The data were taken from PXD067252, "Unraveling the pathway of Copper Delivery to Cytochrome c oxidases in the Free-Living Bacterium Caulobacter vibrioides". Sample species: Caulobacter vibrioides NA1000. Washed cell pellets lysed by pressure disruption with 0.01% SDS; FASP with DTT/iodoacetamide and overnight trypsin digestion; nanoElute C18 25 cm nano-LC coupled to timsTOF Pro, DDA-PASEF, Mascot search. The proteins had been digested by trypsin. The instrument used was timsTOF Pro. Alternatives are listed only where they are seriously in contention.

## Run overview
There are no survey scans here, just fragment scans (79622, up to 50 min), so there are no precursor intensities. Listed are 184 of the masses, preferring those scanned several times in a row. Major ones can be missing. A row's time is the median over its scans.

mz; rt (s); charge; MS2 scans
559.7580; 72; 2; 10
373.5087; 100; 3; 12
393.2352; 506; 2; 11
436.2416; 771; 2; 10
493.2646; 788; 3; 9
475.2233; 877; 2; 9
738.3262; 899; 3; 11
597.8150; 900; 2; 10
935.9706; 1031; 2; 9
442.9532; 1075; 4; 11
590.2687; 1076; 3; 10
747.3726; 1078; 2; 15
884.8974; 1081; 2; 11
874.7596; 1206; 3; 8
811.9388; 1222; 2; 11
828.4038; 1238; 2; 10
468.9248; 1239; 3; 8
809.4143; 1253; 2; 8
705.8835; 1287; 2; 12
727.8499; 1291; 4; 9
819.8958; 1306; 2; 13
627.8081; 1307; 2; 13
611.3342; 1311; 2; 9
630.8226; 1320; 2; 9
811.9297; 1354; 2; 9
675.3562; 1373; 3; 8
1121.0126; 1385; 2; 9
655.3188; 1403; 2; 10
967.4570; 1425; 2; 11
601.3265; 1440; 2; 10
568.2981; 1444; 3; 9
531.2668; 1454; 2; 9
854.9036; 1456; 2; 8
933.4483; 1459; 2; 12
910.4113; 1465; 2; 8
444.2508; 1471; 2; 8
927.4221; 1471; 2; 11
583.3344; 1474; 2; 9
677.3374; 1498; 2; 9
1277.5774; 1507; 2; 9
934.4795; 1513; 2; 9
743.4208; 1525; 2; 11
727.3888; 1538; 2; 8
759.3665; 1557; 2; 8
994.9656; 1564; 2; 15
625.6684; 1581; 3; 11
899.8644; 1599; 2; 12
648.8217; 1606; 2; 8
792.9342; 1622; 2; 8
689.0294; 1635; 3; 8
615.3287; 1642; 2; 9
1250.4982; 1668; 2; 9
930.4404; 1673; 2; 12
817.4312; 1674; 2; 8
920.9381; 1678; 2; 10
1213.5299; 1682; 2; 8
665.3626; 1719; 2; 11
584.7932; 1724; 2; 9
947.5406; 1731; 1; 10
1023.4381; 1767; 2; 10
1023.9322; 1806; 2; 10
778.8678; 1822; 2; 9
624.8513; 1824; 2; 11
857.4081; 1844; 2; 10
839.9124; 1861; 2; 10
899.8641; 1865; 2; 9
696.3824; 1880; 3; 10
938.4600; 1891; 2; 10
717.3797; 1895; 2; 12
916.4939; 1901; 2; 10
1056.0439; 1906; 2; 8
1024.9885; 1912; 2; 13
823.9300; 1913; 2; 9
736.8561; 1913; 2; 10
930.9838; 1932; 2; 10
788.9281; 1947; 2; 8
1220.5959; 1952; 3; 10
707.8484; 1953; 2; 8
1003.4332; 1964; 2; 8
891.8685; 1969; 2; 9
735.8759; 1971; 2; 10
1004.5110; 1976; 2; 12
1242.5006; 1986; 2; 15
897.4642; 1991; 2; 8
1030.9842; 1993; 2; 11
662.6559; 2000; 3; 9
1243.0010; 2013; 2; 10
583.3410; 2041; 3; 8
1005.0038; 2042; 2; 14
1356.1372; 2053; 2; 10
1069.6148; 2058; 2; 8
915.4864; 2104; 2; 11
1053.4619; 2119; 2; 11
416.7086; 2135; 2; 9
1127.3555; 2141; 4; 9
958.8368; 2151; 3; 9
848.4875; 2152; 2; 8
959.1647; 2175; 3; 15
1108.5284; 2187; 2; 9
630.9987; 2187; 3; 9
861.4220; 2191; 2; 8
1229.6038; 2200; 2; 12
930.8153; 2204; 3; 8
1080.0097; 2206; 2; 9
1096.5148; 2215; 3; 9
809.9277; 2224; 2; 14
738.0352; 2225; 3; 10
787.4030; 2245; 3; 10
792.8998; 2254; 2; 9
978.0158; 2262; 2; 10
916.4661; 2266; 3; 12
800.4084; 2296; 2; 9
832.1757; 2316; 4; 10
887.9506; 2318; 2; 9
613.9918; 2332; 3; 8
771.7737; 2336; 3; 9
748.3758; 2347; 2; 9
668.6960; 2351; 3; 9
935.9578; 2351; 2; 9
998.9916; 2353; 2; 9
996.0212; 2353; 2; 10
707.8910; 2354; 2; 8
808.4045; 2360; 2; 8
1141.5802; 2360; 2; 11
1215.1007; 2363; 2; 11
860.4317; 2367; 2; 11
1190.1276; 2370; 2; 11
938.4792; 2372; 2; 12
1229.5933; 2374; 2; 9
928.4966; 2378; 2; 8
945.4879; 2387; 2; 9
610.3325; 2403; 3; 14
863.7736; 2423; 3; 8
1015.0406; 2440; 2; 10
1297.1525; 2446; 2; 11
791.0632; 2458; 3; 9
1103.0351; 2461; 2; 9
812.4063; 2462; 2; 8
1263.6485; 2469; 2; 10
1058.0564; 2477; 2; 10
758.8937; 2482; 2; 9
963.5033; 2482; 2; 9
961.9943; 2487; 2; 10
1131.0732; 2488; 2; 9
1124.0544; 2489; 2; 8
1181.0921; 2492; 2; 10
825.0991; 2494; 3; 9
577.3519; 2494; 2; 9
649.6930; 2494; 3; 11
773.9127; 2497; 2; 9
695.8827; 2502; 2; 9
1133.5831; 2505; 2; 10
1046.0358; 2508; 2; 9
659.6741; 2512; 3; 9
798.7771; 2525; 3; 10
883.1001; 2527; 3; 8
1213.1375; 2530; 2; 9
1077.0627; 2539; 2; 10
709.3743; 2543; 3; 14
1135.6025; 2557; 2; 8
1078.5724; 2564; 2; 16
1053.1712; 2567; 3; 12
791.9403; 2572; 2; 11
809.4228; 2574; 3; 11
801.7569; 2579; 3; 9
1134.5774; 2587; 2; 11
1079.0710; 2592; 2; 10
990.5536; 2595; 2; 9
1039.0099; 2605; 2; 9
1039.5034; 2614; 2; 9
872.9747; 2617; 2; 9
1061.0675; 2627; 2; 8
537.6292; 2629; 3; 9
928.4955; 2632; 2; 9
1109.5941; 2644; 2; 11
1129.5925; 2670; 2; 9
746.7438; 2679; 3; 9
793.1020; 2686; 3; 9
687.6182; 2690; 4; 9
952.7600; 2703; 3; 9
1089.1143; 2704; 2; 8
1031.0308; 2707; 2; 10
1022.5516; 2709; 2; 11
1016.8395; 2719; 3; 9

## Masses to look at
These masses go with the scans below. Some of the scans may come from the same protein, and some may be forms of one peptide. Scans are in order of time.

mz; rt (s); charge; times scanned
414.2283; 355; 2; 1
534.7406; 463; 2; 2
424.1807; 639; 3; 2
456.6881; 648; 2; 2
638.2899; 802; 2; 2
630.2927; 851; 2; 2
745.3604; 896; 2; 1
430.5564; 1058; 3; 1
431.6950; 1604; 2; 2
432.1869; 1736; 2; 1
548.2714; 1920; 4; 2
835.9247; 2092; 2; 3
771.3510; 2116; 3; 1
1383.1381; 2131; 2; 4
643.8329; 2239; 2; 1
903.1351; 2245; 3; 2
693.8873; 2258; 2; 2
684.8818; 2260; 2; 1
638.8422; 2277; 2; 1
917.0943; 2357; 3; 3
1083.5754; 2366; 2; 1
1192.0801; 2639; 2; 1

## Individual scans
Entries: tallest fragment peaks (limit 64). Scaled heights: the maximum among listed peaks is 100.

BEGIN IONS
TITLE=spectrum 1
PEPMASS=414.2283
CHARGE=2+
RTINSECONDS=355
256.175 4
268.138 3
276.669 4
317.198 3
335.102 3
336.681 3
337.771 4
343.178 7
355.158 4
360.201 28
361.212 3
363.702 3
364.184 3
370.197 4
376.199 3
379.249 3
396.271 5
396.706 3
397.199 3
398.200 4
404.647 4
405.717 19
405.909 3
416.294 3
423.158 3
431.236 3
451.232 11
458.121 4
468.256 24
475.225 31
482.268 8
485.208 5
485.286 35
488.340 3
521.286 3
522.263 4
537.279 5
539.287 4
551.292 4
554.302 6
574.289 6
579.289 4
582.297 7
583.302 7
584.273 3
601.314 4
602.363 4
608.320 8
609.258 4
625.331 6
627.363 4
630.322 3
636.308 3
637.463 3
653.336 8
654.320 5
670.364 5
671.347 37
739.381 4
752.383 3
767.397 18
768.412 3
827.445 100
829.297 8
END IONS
Fragment matches:
p	827.445
y7	671.347
y5	475.225
y4	360.201
b4	468.256
p-NH3 2+	405.717
b4-NH3	451.232
b7	653.336
y6	574.289
y7-NH3	654.320
b6-NH3	579.289
b5-NH3	522.263
b5	539.287
b5-H2O	521.286
b7-NH3	636.308
Interpretation: RPVDAGGR, 0.99

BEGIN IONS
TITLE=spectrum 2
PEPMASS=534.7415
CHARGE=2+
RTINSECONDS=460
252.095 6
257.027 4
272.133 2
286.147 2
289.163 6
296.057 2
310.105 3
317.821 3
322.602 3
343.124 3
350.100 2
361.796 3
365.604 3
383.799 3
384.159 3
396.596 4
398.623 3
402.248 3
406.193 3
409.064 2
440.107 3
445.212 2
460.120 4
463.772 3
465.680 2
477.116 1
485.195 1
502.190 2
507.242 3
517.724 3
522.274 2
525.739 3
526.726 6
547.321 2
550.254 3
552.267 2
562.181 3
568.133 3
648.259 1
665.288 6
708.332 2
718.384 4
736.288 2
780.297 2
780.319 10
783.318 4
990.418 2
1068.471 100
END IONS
Fragment matches:
p	1068.471
b6	780.319
y2	289.163
b5	665.288
y6	783.318
p-H2O 2+	525.739
b4	550.254
y2-NH3	272.133
y4-NH3	502.190
b2	286.147
b5-NH3	648.259
Interpretation: RETYDDNR, 0.98

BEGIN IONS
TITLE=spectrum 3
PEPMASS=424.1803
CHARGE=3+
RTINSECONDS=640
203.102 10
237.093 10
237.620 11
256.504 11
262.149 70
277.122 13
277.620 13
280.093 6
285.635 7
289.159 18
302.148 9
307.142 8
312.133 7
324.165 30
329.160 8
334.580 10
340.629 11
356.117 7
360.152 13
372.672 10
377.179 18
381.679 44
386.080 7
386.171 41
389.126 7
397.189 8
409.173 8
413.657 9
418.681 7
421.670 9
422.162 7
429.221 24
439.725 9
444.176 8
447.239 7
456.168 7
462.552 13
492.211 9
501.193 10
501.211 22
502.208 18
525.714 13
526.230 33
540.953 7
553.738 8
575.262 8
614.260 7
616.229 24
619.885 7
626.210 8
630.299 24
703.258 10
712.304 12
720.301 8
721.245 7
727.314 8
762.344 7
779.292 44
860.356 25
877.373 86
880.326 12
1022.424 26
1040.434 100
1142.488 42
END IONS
Fragment matches:
y8	1040.434
y7	877.373
y2	262.149
y6 2+	381.679
y5 2+	324.165
y8-H2O	1022.424
y7-NH3	860.356
y5-NH3	630.299
y3	377.179
y3-NH3	360.152
a2	203.102
y6-H2O 2+	372.672
b6-NH3	721.245
y6	762.344
Interpretation: ETYDDNRDSR, 0.99

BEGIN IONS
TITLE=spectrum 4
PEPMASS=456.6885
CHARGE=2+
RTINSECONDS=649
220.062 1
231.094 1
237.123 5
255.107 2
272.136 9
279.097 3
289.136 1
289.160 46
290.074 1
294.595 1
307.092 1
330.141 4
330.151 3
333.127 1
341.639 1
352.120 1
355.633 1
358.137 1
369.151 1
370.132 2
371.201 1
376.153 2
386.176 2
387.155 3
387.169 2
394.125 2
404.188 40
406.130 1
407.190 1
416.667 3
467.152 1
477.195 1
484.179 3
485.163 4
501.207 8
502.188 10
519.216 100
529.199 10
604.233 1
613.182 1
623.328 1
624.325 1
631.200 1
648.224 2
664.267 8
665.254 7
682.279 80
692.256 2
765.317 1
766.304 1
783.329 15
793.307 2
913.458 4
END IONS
Against scan 3, this peptide measures about 358.16 Da lighter. Moved by the same mass: that scan's y6 to 404.188 (y3 here), y7 to 519.216 (y4 here), y8 to 682.279 (y5 here).
Fragment matches:
y4	519.216
y5	682.279
y2	289.160
y3	404.188
y6	783.329
y4-NH3	502.188
y2-NH3	272.136
y4-H2O	501.207
y5-H2O	664.267
y5-NH3	665.254
int. YD	279.097
int. YDD	394.125
y3-NH3	387.169
b3-H2O	376.153
y3-H2O	386.176
y5 2+	341.639
y6-NH3	766.304
b2	231.094
y5-NH3 2+	333.127
y6-H2O	765.317
Interpretation: ETYDDNR, 0.99

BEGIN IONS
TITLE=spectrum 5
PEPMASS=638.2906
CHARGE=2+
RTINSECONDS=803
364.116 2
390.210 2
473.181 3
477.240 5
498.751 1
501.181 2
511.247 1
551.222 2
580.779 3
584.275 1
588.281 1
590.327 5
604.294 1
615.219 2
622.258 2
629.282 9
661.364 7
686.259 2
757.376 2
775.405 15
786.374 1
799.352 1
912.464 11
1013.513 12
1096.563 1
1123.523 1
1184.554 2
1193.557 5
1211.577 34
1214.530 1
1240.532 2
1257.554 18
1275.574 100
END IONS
Fragment matches:
p	1275.574
y7	775.405
y9	1013.513
y8	912.464
p-H2O 2+	629.282
y6	661.364
y5	590.327
y4	477.240
y10 2+	580.779
a4	473.181
b5	615.219
b5-CH4SO	551.222
b6	686.259
b4	501.181
y3	390.210
b6-CH4SO	622.258
b3	364.116
y9-NH3 2+	498.751
Interpretation: DM(ox)THNAISNTR, 0.99

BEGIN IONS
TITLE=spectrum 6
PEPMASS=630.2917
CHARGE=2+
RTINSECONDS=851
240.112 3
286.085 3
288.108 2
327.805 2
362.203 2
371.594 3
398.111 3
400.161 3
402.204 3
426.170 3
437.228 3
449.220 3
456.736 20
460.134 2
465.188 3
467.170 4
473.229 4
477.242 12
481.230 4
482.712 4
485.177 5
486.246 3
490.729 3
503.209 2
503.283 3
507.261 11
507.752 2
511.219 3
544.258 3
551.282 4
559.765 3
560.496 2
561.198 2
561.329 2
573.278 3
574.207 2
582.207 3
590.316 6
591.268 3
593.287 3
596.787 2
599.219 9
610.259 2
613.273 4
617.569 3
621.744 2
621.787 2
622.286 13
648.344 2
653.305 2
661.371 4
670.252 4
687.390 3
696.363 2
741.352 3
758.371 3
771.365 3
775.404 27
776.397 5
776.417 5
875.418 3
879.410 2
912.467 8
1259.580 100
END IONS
Against scan 5, this peptide measures about 16.00 Da lighter. Shared peaks include scan 5's y4, y5, y6, y7 and y8. Shifted by that mass: that scan's b4 to 485.177, b5 to 599.219, b6 to 670.252.
Fragment matches:
p	1259.580
y7	775.404
y8 2+	456.736
y4	477.242
y9 2+	507.261
b5	599.219
y8	912.467
y5	590.316
b4	485.177
b4-H2O	467.170
b6	670.252
y6	661.371
y7-NH3	758.371
b5-NH3	582.207
p-NH3 2+	621.787
Interpretation: DMTHNAISNTR, 0.99

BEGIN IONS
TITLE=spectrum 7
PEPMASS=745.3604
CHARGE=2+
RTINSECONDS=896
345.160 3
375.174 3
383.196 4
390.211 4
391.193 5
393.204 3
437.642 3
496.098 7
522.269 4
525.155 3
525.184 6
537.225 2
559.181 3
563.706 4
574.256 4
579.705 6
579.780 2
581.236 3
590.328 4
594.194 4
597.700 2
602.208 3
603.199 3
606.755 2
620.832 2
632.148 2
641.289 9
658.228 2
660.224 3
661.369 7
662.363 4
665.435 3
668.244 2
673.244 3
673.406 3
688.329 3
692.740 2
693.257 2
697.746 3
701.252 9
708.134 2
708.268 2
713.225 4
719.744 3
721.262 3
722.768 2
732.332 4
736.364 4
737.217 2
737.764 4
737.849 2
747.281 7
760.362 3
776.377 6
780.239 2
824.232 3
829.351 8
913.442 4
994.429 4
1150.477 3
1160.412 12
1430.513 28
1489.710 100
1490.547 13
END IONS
Compared with scan 6, the neutral mass is about 230.14 Da heavier. The peaks in common include that scan's y5 and y6. Moved by the same mass: scan 6's b5 to 829.351 (b7 here).
Fragment matches:
p	1489.710
b7	829.351
y6	661.369
y7	776.377
y8	913.442
y3	390.211
y5	590.328
p-H2O 2+	736.364
Interpretation: TKDMTHN(deam)AISNTR, 0.60; else anything else, 0.40

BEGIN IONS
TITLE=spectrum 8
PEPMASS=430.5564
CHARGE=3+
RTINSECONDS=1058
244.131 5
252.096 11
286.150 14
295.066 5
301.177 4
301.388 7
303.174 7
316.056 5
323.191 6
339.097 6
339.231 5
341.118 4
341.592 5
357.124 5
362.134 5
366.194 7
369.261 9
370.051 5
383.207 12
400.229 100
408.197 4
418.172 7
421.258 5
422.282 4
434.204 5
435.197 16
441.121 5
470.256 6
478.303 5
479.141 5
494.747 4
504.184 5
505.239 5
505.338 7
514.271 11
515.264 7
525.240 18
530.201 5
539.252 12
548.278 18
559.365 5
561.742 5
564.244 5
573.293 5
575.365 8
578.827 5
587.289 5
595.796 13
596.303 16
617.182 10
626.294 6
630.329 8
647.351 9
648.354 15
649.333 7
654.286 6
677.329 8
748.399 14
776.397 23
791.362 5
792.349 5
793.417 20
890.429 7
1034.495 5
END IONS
Fragment matches:
y3	400.229
b6	776.397
int. LRYD	548.278
y9 2+ 13C	596.303
int. RYD	435.197
a6	748.399
y2-NH3	286.150
y9 2+	595.796
y3-NH3	383.207
y8 2+	539.252
y4	514.271
b5	647.351
b3	369.261
b5-NH3	630.329
b7	890.429
y2	303.174
y5-NH3	626.294
y9-NH3 2+	587.289
Interpretation: VLRYDENPQR, 0.99

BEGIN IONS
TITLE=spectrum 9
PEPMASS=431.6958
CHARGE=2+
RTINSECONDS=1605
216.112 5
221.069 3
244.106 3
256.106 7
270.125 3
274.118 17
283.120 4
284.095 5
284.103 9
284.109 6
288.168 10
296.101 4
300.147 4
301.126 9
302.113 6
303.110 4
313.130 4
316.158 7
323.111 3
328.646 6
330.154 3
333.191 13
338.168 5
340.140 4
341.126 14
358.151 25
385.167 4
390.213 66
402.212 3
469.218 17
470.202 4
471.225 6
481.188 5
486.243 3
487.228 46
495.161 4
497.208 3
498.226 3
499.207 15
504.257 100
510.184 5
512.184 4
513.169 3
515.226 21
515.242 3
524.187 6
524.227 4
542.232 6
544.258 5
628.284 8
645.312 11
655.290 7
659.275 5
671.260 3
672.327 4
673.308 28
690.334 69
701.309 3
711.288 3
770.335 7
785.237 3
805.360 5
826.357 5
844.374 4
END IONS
Fragment matches:
y4	504.257
y5	690.334
y3	390.213
y4-NH3	487.228
y5-NH3	673.308
int. WNG	358.151
int. DW-CO	274.118
b3-H2O	341.126
y2	333.191
int. WN	301.126
int. DW	302.113
y6	805.360
int. GW-CO	216.112
b5-H2O	512.184
int. GW	244.106
y4-H2O	486.243
b5-NH3	513.169
Interpretation: GDWNGWK, 0.99

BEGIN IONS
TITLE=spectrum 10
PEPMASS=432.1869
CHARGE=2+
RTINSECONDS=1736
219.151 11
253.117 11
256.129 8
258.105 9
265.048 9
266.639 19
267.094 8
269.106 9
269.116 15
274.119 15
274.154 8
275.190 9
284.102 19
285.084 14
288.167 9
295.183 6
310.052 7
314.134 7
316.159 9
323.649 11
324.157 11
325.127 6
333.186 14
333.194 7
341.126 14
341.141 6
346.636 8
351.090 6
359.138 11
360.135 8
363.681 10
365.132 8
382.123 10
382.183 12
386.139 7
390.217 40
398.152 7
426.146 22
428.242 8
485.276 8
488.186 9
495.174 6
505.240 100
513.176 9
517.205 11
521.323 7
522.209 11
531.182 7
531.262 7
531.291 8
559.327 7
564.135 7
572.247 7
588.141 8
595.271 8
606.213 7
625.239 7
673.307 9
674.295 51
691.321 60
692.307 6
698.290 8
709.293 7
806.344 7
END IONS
Against scan 9, the neutral mass is about 0.98 Da heavier. The peaks in common include scan 9's y2 and y3. Moved by the same mass: scan 9's y4 to 505.240, y5 to 691.321, y6 to 806.344.
Fragment matches:
y4	505.240
y5	691.321
y5-NH3	674.295
y3	390.217
b3-H2O	341.126
b3	359.138
b5-H2O	513.176
b5	531.182
y6	806.344
y2	333.194
Interpretation: GDWN(deam)GWK, 0.98

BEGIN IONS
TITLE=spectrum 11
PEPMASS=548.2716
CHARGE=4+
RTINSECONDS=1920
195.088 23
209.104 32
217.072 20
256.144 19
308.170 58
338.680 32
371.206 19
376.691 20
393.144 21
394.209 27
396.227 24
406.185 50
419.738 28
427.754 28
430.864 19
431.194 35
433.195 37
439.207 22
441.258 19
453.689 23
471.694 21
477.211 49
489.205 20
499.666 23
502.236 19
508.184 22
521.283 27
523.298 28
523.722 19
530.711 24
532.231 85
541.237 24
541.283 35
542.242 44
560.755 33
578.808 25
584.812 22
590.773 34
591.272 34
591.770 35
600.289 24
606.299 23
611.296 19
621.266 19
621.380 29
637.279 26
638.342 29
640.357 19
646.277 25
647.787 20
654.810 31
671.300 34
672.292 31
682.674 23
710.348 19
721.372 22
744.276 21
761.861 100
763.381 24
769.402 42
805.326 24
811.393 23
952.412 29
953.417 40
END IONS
Fragment matches:
y14 2+	761.861
y10-H2O 2+	532.231
int. IGH	308.170
y3	406.185
b7	769.402
y8 2+	433.195
y11 2+ 13C2	591.770
y6	671.300
y11 2+ 13C	591.272
y11 2+	590.773
y9	952.412
y12-NH3 2+	646.277
y10 2+	541.237
y15 2+	811.393
b7-NH3 2+	376.691
Interpretation: FNIGHVTIQVESGHGAHAC(cam)R, 0.99

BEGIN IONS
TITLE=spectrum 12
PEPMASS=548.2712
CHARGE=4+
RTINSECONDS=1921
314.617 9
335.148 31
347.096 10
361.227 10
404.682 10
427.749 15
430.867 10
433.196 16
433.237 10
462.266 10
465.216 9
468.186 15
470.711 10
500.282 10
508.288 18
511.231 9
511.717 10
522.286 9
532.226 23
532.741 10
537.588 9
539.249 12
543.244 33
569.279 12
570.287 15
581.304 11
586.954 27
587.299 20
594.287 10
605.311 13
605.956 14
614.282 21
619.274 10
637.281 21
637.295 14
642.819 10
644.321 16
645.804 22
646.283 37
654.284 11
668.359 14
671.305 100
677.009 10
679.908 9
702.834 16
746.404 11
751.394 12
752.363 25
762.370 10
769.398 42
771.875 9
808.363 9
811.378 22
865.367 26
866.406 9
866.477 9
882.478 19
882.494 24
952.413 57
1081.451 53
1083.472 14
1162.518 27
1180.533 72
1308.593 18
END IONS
The same precursor as scan 11 and at about the same time. Shared peaks include that scan's b7, y6, y8 2+ and y9.
Fragment matches:
y6	671.305
y11	1180.533
y9	952.413
y10	1081.451
b7	769.398
y12-NH3 2+	646.283
y4	543.244
y2	335.148
y11-H2O	1162.518
y16 3+	586.954
b7-NH3	752.363
y10-H2O 2+	532.226
y12-H2O 2+	645.804
y5	614.282
b8	882.478
y12	1308.593
y8 2+	433.196
y13-NH3 2+	702.834
y17 3+	605.956
b6	668.359
b7-H2O	751.394
b5	569.279
y6-NH3	654.284
y7 2+	404.682
b8-NH3 2+	433.237
y7	808.363
Interpretation: FNIGHVTIQVESGHGAHAC(cam)R, 0.99

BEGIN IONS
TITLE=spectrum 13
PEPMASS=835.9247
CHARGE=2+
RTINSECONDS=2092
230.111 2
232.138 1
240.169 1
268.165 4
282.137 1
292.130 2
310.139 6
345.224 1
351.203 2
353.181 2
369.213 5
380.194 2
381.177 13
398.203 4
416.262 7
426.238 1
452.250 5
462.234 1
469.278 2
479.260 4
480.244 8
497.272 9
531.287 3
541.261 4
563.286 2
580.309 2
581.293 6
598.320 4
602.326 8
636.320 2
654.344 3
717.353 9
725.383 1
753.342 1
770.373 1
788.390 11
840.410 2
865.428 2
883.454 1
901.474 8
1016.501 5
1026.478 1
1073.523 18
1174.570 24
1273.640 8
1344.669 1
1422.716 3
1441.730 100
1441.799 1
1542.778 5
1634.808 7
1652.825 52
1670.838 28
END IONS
Fragment matches:
y15	1441.730
p	1670.838
y12	1174.570
y11	1073.523
b4-NH3	381.177
y8	788.390
b5	497.272
y7	717.353
y13	1273.640
y9	901.474
b5-NH3	480.244
y6	602.326
y4	416.262
b6-NH3	581.293
b3-NH3	310.139
int. TPAV	369.213
y10	1016.501
y16	1542.778
b5-H2O	479.260
int. PAVTGD	541.261
b4	398.203
b6	598.320
int. PAV	268.165
y5	531.287
b4-H2O	380.194
b2	230.111
a5	469.278
b6-H2O	580.309
y3	345.224
b9	883.454
b8	770.373
b8-NH3	753.342
y14	1344.669
y2	232.138
int. PAVTG	426.238
Interpretation: QTPAVTGDLADADALGR, 0.99

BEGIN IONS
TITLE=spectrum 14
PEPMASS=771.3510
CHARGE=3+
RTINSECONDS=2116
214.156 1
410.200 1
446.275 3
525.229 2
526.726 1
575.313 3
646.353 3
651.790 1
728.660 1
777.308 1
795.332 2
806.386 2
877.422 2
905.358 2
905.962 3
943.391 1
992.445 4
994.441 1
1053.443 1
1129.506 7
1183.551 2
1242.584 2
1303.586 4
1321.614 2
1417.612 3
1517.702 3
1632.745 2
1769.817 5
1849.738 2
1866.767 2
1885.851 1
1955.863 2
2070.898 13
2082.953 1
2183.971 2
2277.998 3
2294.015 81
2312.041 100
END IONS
Fragment matches:
p	2312.041
y18	2070.898
y10	1129.506
y15	1769.817
b11-NH3	1303.586
y9	992.445
y13	1517.702
y6	646.353
b12-H2O	1417.612
y5	575.313
y4	446.275
y17	1955.863
b5-H2O	525.229
b10	1183.551
y7	806.386
y11	1242.584
y8	877.422
b16-NH3	1849.738
b8-H2O	905.358
b7	795.332
b16	1866.767
y14	1632.745
y19	2183.971
b7-H2O	777.308
b4-H2O	410.200
b11-H2O 2+	651.790
y19 3+	728.660
b9-H2O 2+	526.726
a2	214.156
b9-NH3	1053.443
Interpretation: QLDADHDQFLHDAC(cam)AELASR, 0.99

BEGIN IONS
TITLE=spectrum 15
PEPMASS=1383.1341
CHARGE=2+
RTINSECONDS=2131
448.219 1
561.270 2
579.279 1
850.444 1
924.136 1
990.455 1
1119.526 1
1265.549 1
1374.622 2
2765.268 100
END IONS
Fragment matches:
p	2765.268
b5-H2O	561.270
p-NH3 2+	1374.622
y4	448.219
y10	990.455
b5	579.279
y13	1265.549
b8	850.444
Interpretation: YTNTVTGLTYATDVM(ox)GASGSPDVSADR, 0.60; else anything else, 0.40

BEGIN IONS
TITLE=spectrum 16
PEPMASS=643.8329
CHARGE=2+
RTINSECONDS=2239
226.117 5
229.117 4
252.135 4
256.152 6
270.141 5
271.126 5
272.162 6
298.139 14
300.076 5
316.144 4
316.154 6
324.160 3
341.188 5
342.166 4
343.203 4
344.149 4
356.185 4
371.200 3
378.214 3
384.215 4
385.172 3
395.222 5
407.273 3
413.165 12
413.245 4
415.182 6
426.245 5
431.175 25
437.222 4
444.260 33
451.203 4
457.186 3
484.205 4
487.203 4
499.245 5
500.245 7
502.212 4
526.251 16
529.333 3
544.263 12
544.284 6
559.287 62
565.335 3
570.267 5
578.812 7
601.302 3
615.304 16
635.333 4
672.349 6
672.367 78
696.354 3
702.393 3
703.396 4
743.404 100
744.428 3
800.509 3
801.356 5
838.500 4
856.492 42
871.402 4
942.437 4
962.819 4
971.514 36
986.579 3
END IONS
Fragment matches:
y7	743.404
y6	672.367
y5	559.287
y8	856.492
y9	971.514
y4	444.260
b4	431.175
b5-H2O	526.251
b6	615.304
b3-H2O	298.139
b5	544.263
b4-H2O	413.165
b3	316.154
y4-H2O	426.245
int. LD	229.117
int. DATP	385.172
Interpretation: DSLDLALDATPR, 0.99

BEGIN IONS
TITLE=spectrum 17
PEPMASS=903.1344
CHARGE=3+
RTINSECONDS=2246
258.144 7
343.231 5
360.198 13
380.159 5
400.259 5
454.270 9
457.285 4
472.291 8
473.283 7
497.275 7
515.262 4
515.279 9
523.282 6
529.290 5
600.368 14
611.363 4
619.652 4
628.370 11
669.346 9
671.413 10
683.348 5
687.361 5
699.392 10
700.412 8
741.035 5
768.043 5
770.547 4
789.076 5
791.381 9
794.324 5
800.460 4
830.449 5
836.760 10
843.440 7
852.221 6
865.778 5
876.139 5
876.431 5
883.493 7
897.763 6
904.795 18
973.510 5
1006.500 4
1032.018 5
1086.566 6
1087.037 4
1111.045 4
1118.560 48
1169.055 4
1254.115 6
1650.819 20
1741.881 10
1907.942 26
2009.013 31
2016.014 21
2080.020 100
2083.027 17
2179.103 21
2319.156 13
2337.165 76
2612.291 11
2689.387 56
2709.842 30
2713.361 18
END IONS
Fragment matches:
y20	2080.020
y23	2337.165
y22 2+	1118.560
y19	2009.013
y18	1907.942
y21	2179.103
y20-CH4SO	2016.014
y15	1650.819
a7	600.368
y4	360.198
y23-H2O	2319.156
b7	628.370
a8	671.413
b8	699.392
b5-H2O	454.270
b10-H2O	883.493
b3	258.144
y22-CH4SO 2+	1086.566
y25 2+	1254.115
y20-NH3 2+	1032.018
b6	529.290
b9	800.460
Interpretation: LSGLTGVATTGVAM(ox)NITNYRPVDAGGR, 0.90

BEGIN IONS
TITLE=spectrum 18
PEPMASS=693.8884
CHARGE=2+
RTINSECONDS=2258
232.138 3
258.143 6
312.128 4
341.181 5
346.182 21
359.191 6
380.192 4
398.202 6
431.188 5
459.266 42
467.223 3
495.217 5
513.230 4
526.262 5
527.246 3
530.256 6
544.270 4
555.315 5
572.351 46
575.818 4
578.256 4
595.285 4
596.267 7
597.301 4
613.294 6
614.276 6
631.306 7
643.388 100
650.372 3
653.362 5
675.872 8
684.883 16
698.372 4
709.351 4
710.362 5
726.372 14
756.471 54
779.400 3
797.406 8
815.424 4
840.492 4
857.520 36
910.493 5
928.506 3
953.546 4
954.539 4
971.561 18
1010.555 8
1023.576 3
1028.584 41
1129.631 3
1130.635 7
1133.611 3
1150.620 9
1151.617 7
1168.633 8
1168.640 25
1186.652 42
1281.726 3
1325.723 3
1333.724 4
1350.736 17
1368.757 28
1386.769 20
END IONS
Fragment matches:
y6	643.388
y7	756.471
y5	572.351
y4	459.266
y12	1186.652
y10	1028.584
y8	857.520
y12-H2O	1168.640
y3	346.182
p	1386.769
y9	971.561
p-H2O 2+	684.883
b8-H2O	726.372
b7	631.306
b7-H2O	613.294
b4	359.191
b3	258.143
b5-H2O	398.202
b6	530.256
b7-NH3	614.276
b10-H2O	910.493
b4-H2O	341.181
b9	815.424
y8-NH3	840.492
y9-NH3	954.539
y9-H2O	953.546
b6-NH3	513.230
y13 2+	650.372
y11	1129.631
b10	928.506
y13-H2O	1281.726
b11-H2O	1023.576
y2	232.138
Interpretation: SLGTGNTLALLNGR, 0.99

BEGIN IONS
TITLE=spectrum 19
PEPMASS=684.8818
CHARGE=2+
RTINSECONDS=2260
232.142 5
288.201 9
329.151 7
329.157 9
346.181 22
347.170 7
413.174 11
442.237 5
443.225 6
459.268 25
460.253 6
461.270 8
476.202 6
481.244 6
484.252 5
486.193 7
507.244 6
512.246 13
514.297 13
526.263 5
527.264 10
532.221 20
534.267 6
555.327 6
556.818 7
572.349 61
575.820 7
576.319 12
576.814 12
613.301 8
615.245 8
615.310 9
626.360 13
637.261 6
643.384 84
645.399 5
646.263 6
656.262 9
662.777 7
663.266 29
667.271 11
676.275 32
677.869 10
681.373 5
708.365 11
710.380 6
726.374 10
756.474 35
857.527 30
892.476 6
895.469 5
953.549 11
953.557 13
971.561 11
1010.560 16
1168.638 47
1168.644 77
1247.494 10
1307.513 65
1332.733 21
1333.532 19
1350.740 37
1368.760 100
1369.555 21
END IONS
Compared with scan 18, this peptide measures about 18.01 Da lighter. The peaks in common include scan 18's y2, y3, y4, y5, y6, y7, y8 and y9. Moved by the same mass: that scan's b6 to 512.246, b7 to 613.301, y12 to 1168.644.
Fragment matches:
p	1368.760
y6	643.384
y12	1168.644
y5	572.349
y7	756.474
y8	857.527
y4	459.268
y3	346.181
y10-H2O	1010.560
b6	512.246
y6-NH3	626.360
y12-NH3 2+	576.319
y9-H2O	953.549
y9	971.561
b8-H2O	708.365
b8	726.374
y3-NH3	329.157
b7	613.301
y12-H2O 2+	575.820
b10-H2O	892.476
y5-NH3	555.327
y2	232.142
a6	484.252
y4-NH3	442.237
Interpretation: SLGT(-h2o)GNTLALLNGR, 0.50; else anything else, 0.50

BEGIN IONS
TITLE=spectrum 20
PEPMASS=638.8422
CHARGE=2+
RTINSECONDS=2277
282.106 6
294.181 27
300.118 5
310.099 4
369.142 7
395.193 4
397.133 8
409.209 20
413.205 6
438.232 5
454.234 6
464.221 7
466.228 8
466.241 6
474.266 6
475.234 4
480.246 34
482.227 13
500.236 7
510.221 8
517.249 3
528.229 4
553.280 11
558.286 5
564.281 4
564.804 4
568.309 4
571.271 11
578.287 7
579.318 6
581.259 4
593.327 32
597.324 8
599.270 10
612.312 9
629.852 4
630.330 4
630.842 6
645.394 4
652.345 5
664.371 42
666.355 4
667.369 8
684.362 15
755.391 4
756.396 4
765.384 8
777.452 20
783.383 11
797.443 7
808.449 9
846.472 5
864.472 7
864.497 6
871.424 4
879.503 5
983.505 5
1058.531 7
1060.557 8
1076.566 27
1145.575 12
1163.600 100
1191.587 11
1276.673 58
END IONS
Fragment matches:
y11	1163.600
y6	664.371
y4	480.246
y5	593.327
y2	294.181
y10	1076.566
y7	777.452
y3	409.209
b7	684.362
b5-H2O	482.227
y11-H2O	1145.575
y8	864.472
b5	500.236
b8	797.443
b4	413.205
y9 2+	474.266
int. SET(-h2o)	300.118
y8-H2O	846.472
b10	983.505
p-NH3 2+	630.330
b7-H2O	666.355
b4-H2O	395.193
Interpretation: ISET(-h2o)SLALADFK, 0.70; else ISE(-h2o)TSLALADFK, 0.10; else ISETS(-h2o)LALADFK, 0.05; else IS(-h2o)ETSLALADFK, 0.05

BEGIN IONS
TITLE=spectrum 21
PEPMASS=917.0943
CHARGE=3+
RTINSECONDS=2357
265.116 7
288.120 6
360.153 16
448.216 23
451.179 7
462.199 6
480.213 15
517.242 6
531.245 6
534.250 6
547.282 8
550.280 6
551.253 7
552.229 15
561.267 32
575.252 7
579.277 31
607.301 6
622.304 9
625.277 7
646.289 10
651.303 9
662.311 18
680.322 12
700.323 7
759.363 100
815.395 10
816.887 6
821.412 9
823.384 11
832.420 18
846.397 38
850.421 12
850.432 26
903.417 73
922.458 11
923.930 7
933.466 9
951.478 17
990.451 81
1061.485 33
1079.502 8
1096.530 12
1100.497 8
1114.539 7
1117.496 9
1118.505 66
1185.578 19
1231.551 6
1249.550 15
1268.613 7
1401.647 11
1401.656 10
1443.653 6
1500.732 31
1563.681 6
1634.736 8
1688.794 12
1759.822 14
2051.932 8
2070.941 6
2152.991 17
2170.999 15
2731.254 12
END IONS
Fragment matches:
y7	759.363
y10	990.451
y9	903.417
y12	1118.505
y8	846.397
y11	1061.485
b5-H2O	561.267
b14	1500.732
b5	579.277
b8	850.432
y4	448.216
b11	1185.578
b8-H2O	832.420
y6	662.311
y22-H2O	2152.991
b9	951.478
y13	1249.550
y22	2170.999
b4	480.213
b17	1759.822
b16	1688.794
b6	680.322
b10-H2O	1096.530
b13	1401.656
b9-H2O	933.466
y5	547.282
y21-H2O	2051.932
y12-H2O	1100.497
int. YATD	451.179
y13 2+	625.277
b10	1114.539
b12-H2O	1268.613
b2	265.116
y11 2+	531.245
b4-H2O	462.199
int. ATD	288.120
b21-NH3	2070.941
Interpretation: YTNTVTGLTYATDVMGASGSPDVSADR, 0.99

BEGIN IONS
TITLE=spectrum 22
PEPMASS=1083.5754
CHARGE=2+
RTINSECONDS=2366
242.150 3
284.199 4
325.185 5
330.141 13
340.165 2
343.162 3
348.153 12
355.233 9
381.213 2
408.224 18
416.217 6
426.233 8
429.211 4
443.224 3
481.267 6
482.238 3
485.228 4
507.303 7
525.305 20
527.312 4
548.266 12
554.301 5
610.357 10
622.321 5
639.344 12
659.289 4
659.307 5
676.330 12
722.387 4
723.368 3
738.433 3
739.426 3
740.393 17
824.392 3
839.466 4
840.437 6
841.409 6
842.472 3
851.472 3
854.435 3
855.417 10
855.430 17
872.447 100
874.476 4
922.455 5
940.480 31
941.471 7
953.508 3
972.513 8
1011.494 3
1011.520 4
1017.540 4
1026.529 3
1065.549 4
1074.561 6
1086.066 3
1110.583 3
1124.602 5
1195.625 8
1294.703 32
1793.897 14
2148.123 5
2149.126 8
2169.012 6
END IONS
Fragment matches:
y8	872.447
b13	1294.703
int. PVQTV	525.305
y17-H2O	1793.897
y3-H2O	330.141
int. PVQTVN	639.344
y3	348.153
y5	548.266
y6	676.330
y8-NH3	855.417
b7	610.357
b4	355.233
int. PVQT	426.233
b12	1195.625
p-H2O 2+	1074.561
int. TVNT	416.217
int. PVQ	325.185
y6-NH3	659.307
y4-H2O	429.211
b9	839.466
b3	284.199
int. QTVN	443.224
y8-H2O	854.435
y9-H2O	953.508
Interpretation: AVLAPGTQTENLVPVQTVNTN, 0.90

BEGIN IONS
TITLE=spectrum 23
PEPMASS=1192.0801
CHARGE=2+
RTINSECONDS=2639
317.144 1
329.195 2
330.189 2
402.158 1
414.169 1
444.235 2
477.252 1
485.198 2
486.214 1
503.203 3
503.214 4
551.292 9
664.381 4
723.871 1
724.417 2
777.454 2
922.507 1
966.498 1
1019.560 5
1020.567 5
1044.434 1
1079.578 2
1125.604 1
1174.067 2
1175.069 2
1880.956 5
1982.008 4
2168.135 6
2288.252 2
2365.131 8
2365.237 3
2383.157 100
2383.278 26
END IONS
Fragment matches:
p	2383.157
y4	551.292
y16	1880.956
y5	664.381
y17	1982.008
b6	503.214
y6	777.454
b6-H2O	485.198
b5	402.158
b11	1044.434
y9	1125.604
Interpretation: SGADATPNSQDTINSFLINVYR, 0.90

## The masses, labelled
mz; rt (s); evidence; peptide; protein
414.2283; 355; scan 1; RPVDAGGR; TonB-dependent outer membrane receptor (A0A0H3C8G9)
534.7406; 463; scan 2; RETYDDNR; TonB-dependent outer membrane receptor (A0A0H3C8G9)
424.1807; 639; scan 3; ETYDDNRDSR; TonB-dependent outer membrane receptor (A0A0H3C8G9)
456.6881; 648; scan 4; ETYDDNR; TonB-dependent outer membrane receptor (A0A0H3C8G9)
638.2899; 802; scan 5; DM(ox)THNAISNTR; TonB-dependent outer membrane receptor (A0A0H3C8G9)
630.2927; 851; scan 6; DMTHNAISNTR; TonB-dependent outer membrane receptor (A0A0H3C8G9)
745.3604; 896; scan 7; TKDMTHN(deam)AISNTR (uncertain); TonB-dependent outer membrane receptor (A0A0H3C8G9), if the peptide is right
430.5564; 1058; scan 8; VLRYDENPQR; TonB-dependent outer membrane receptor (A0A0H3C8G9)
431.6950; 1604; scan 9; GDWNGWK; TonB-dependent outer membrane receptor (A0A0H3C8G9)
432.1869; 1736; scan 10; GDWN(deam)GWK; TonB-dependent outer membrane receptor (A0A0H3C8G9)
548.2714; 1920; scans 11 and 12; FNIGHVTIQVESGHGAHAC(cam)R; czcD
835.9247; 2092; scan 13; QTPAVTGDLADADALGR; TonB-dependent outer membrane receptor (A0A0H3C8G9)
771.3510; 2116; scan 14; QLDADHDQFLHDAC(cam)AELASR; czcD
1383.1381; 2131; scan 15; YTNTVTGLTYATDVM(ox)GASGSPDVSADR (uncertain); TonB-dependent outer membrane receptor (A0A0H3C8G9), if the peptide is right
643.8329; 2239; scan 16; DSLDLALDATPR; czcD
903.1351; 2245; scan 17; LSGLTGVATTGVAM(ox)NITNYRPVDAGGR; TonB-dependent outer membrane receptor (A0A0H3C8G9)
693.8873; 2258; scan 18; SLGTGNTLALLNGR; TonB-dependent outer membrane receptor (A0A0H3C8G9)
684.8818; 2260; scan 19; SLGT(-h2o)GNTLALLNGR (uncertain); TonB-dependent outer membrane receptor (A0A0H3C8G9), if the peptide is right
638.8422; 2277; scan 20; ISET(-h2o)SLALADFK (site uncertain); TonB-dependent outer membrane receptor (A0A0H3C8G9)
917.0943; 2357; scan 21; YTNTVTGLTYATDVMGASGSPDVSADR; TonB-dependent outer membrane receptor (A0A0H3C8G9)
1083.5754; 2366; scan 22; AVLAPGTQTENLVPVQTVNTN; TonB-dependent outer membrane receptor (A0A0H3C8G9)
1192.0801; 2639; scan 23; SGADATPNSQDTINSFLINVYR; TonB-dependent outer membrane receptor (A0A0H3C8G9)

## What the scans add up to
- Scans 1, 2, 3, 4, 5, 6, 8, 9, 10, 13, 17, 18, 20, 21, 22 and 23: 14 peptides of TonB-dependent outer membrane receptor (CCNA_01034, A0A0H3C8G9). These scans cover residues 69-85, 204-217, 219-239, 422-431, 507-533, 550-556, 570-580, 605-638, 662-672 and 679-705 of its 1094 residues. Scans 7, 15 and 19 may belong here too.
- Scans 11, 12, 14 and 16: 3 peptides of Cobalt-zinc-cadmium resistance protein czcD (czcD, A0A0H3C394). These scans cover residues 242-253 and 295-334 of its 341 residues.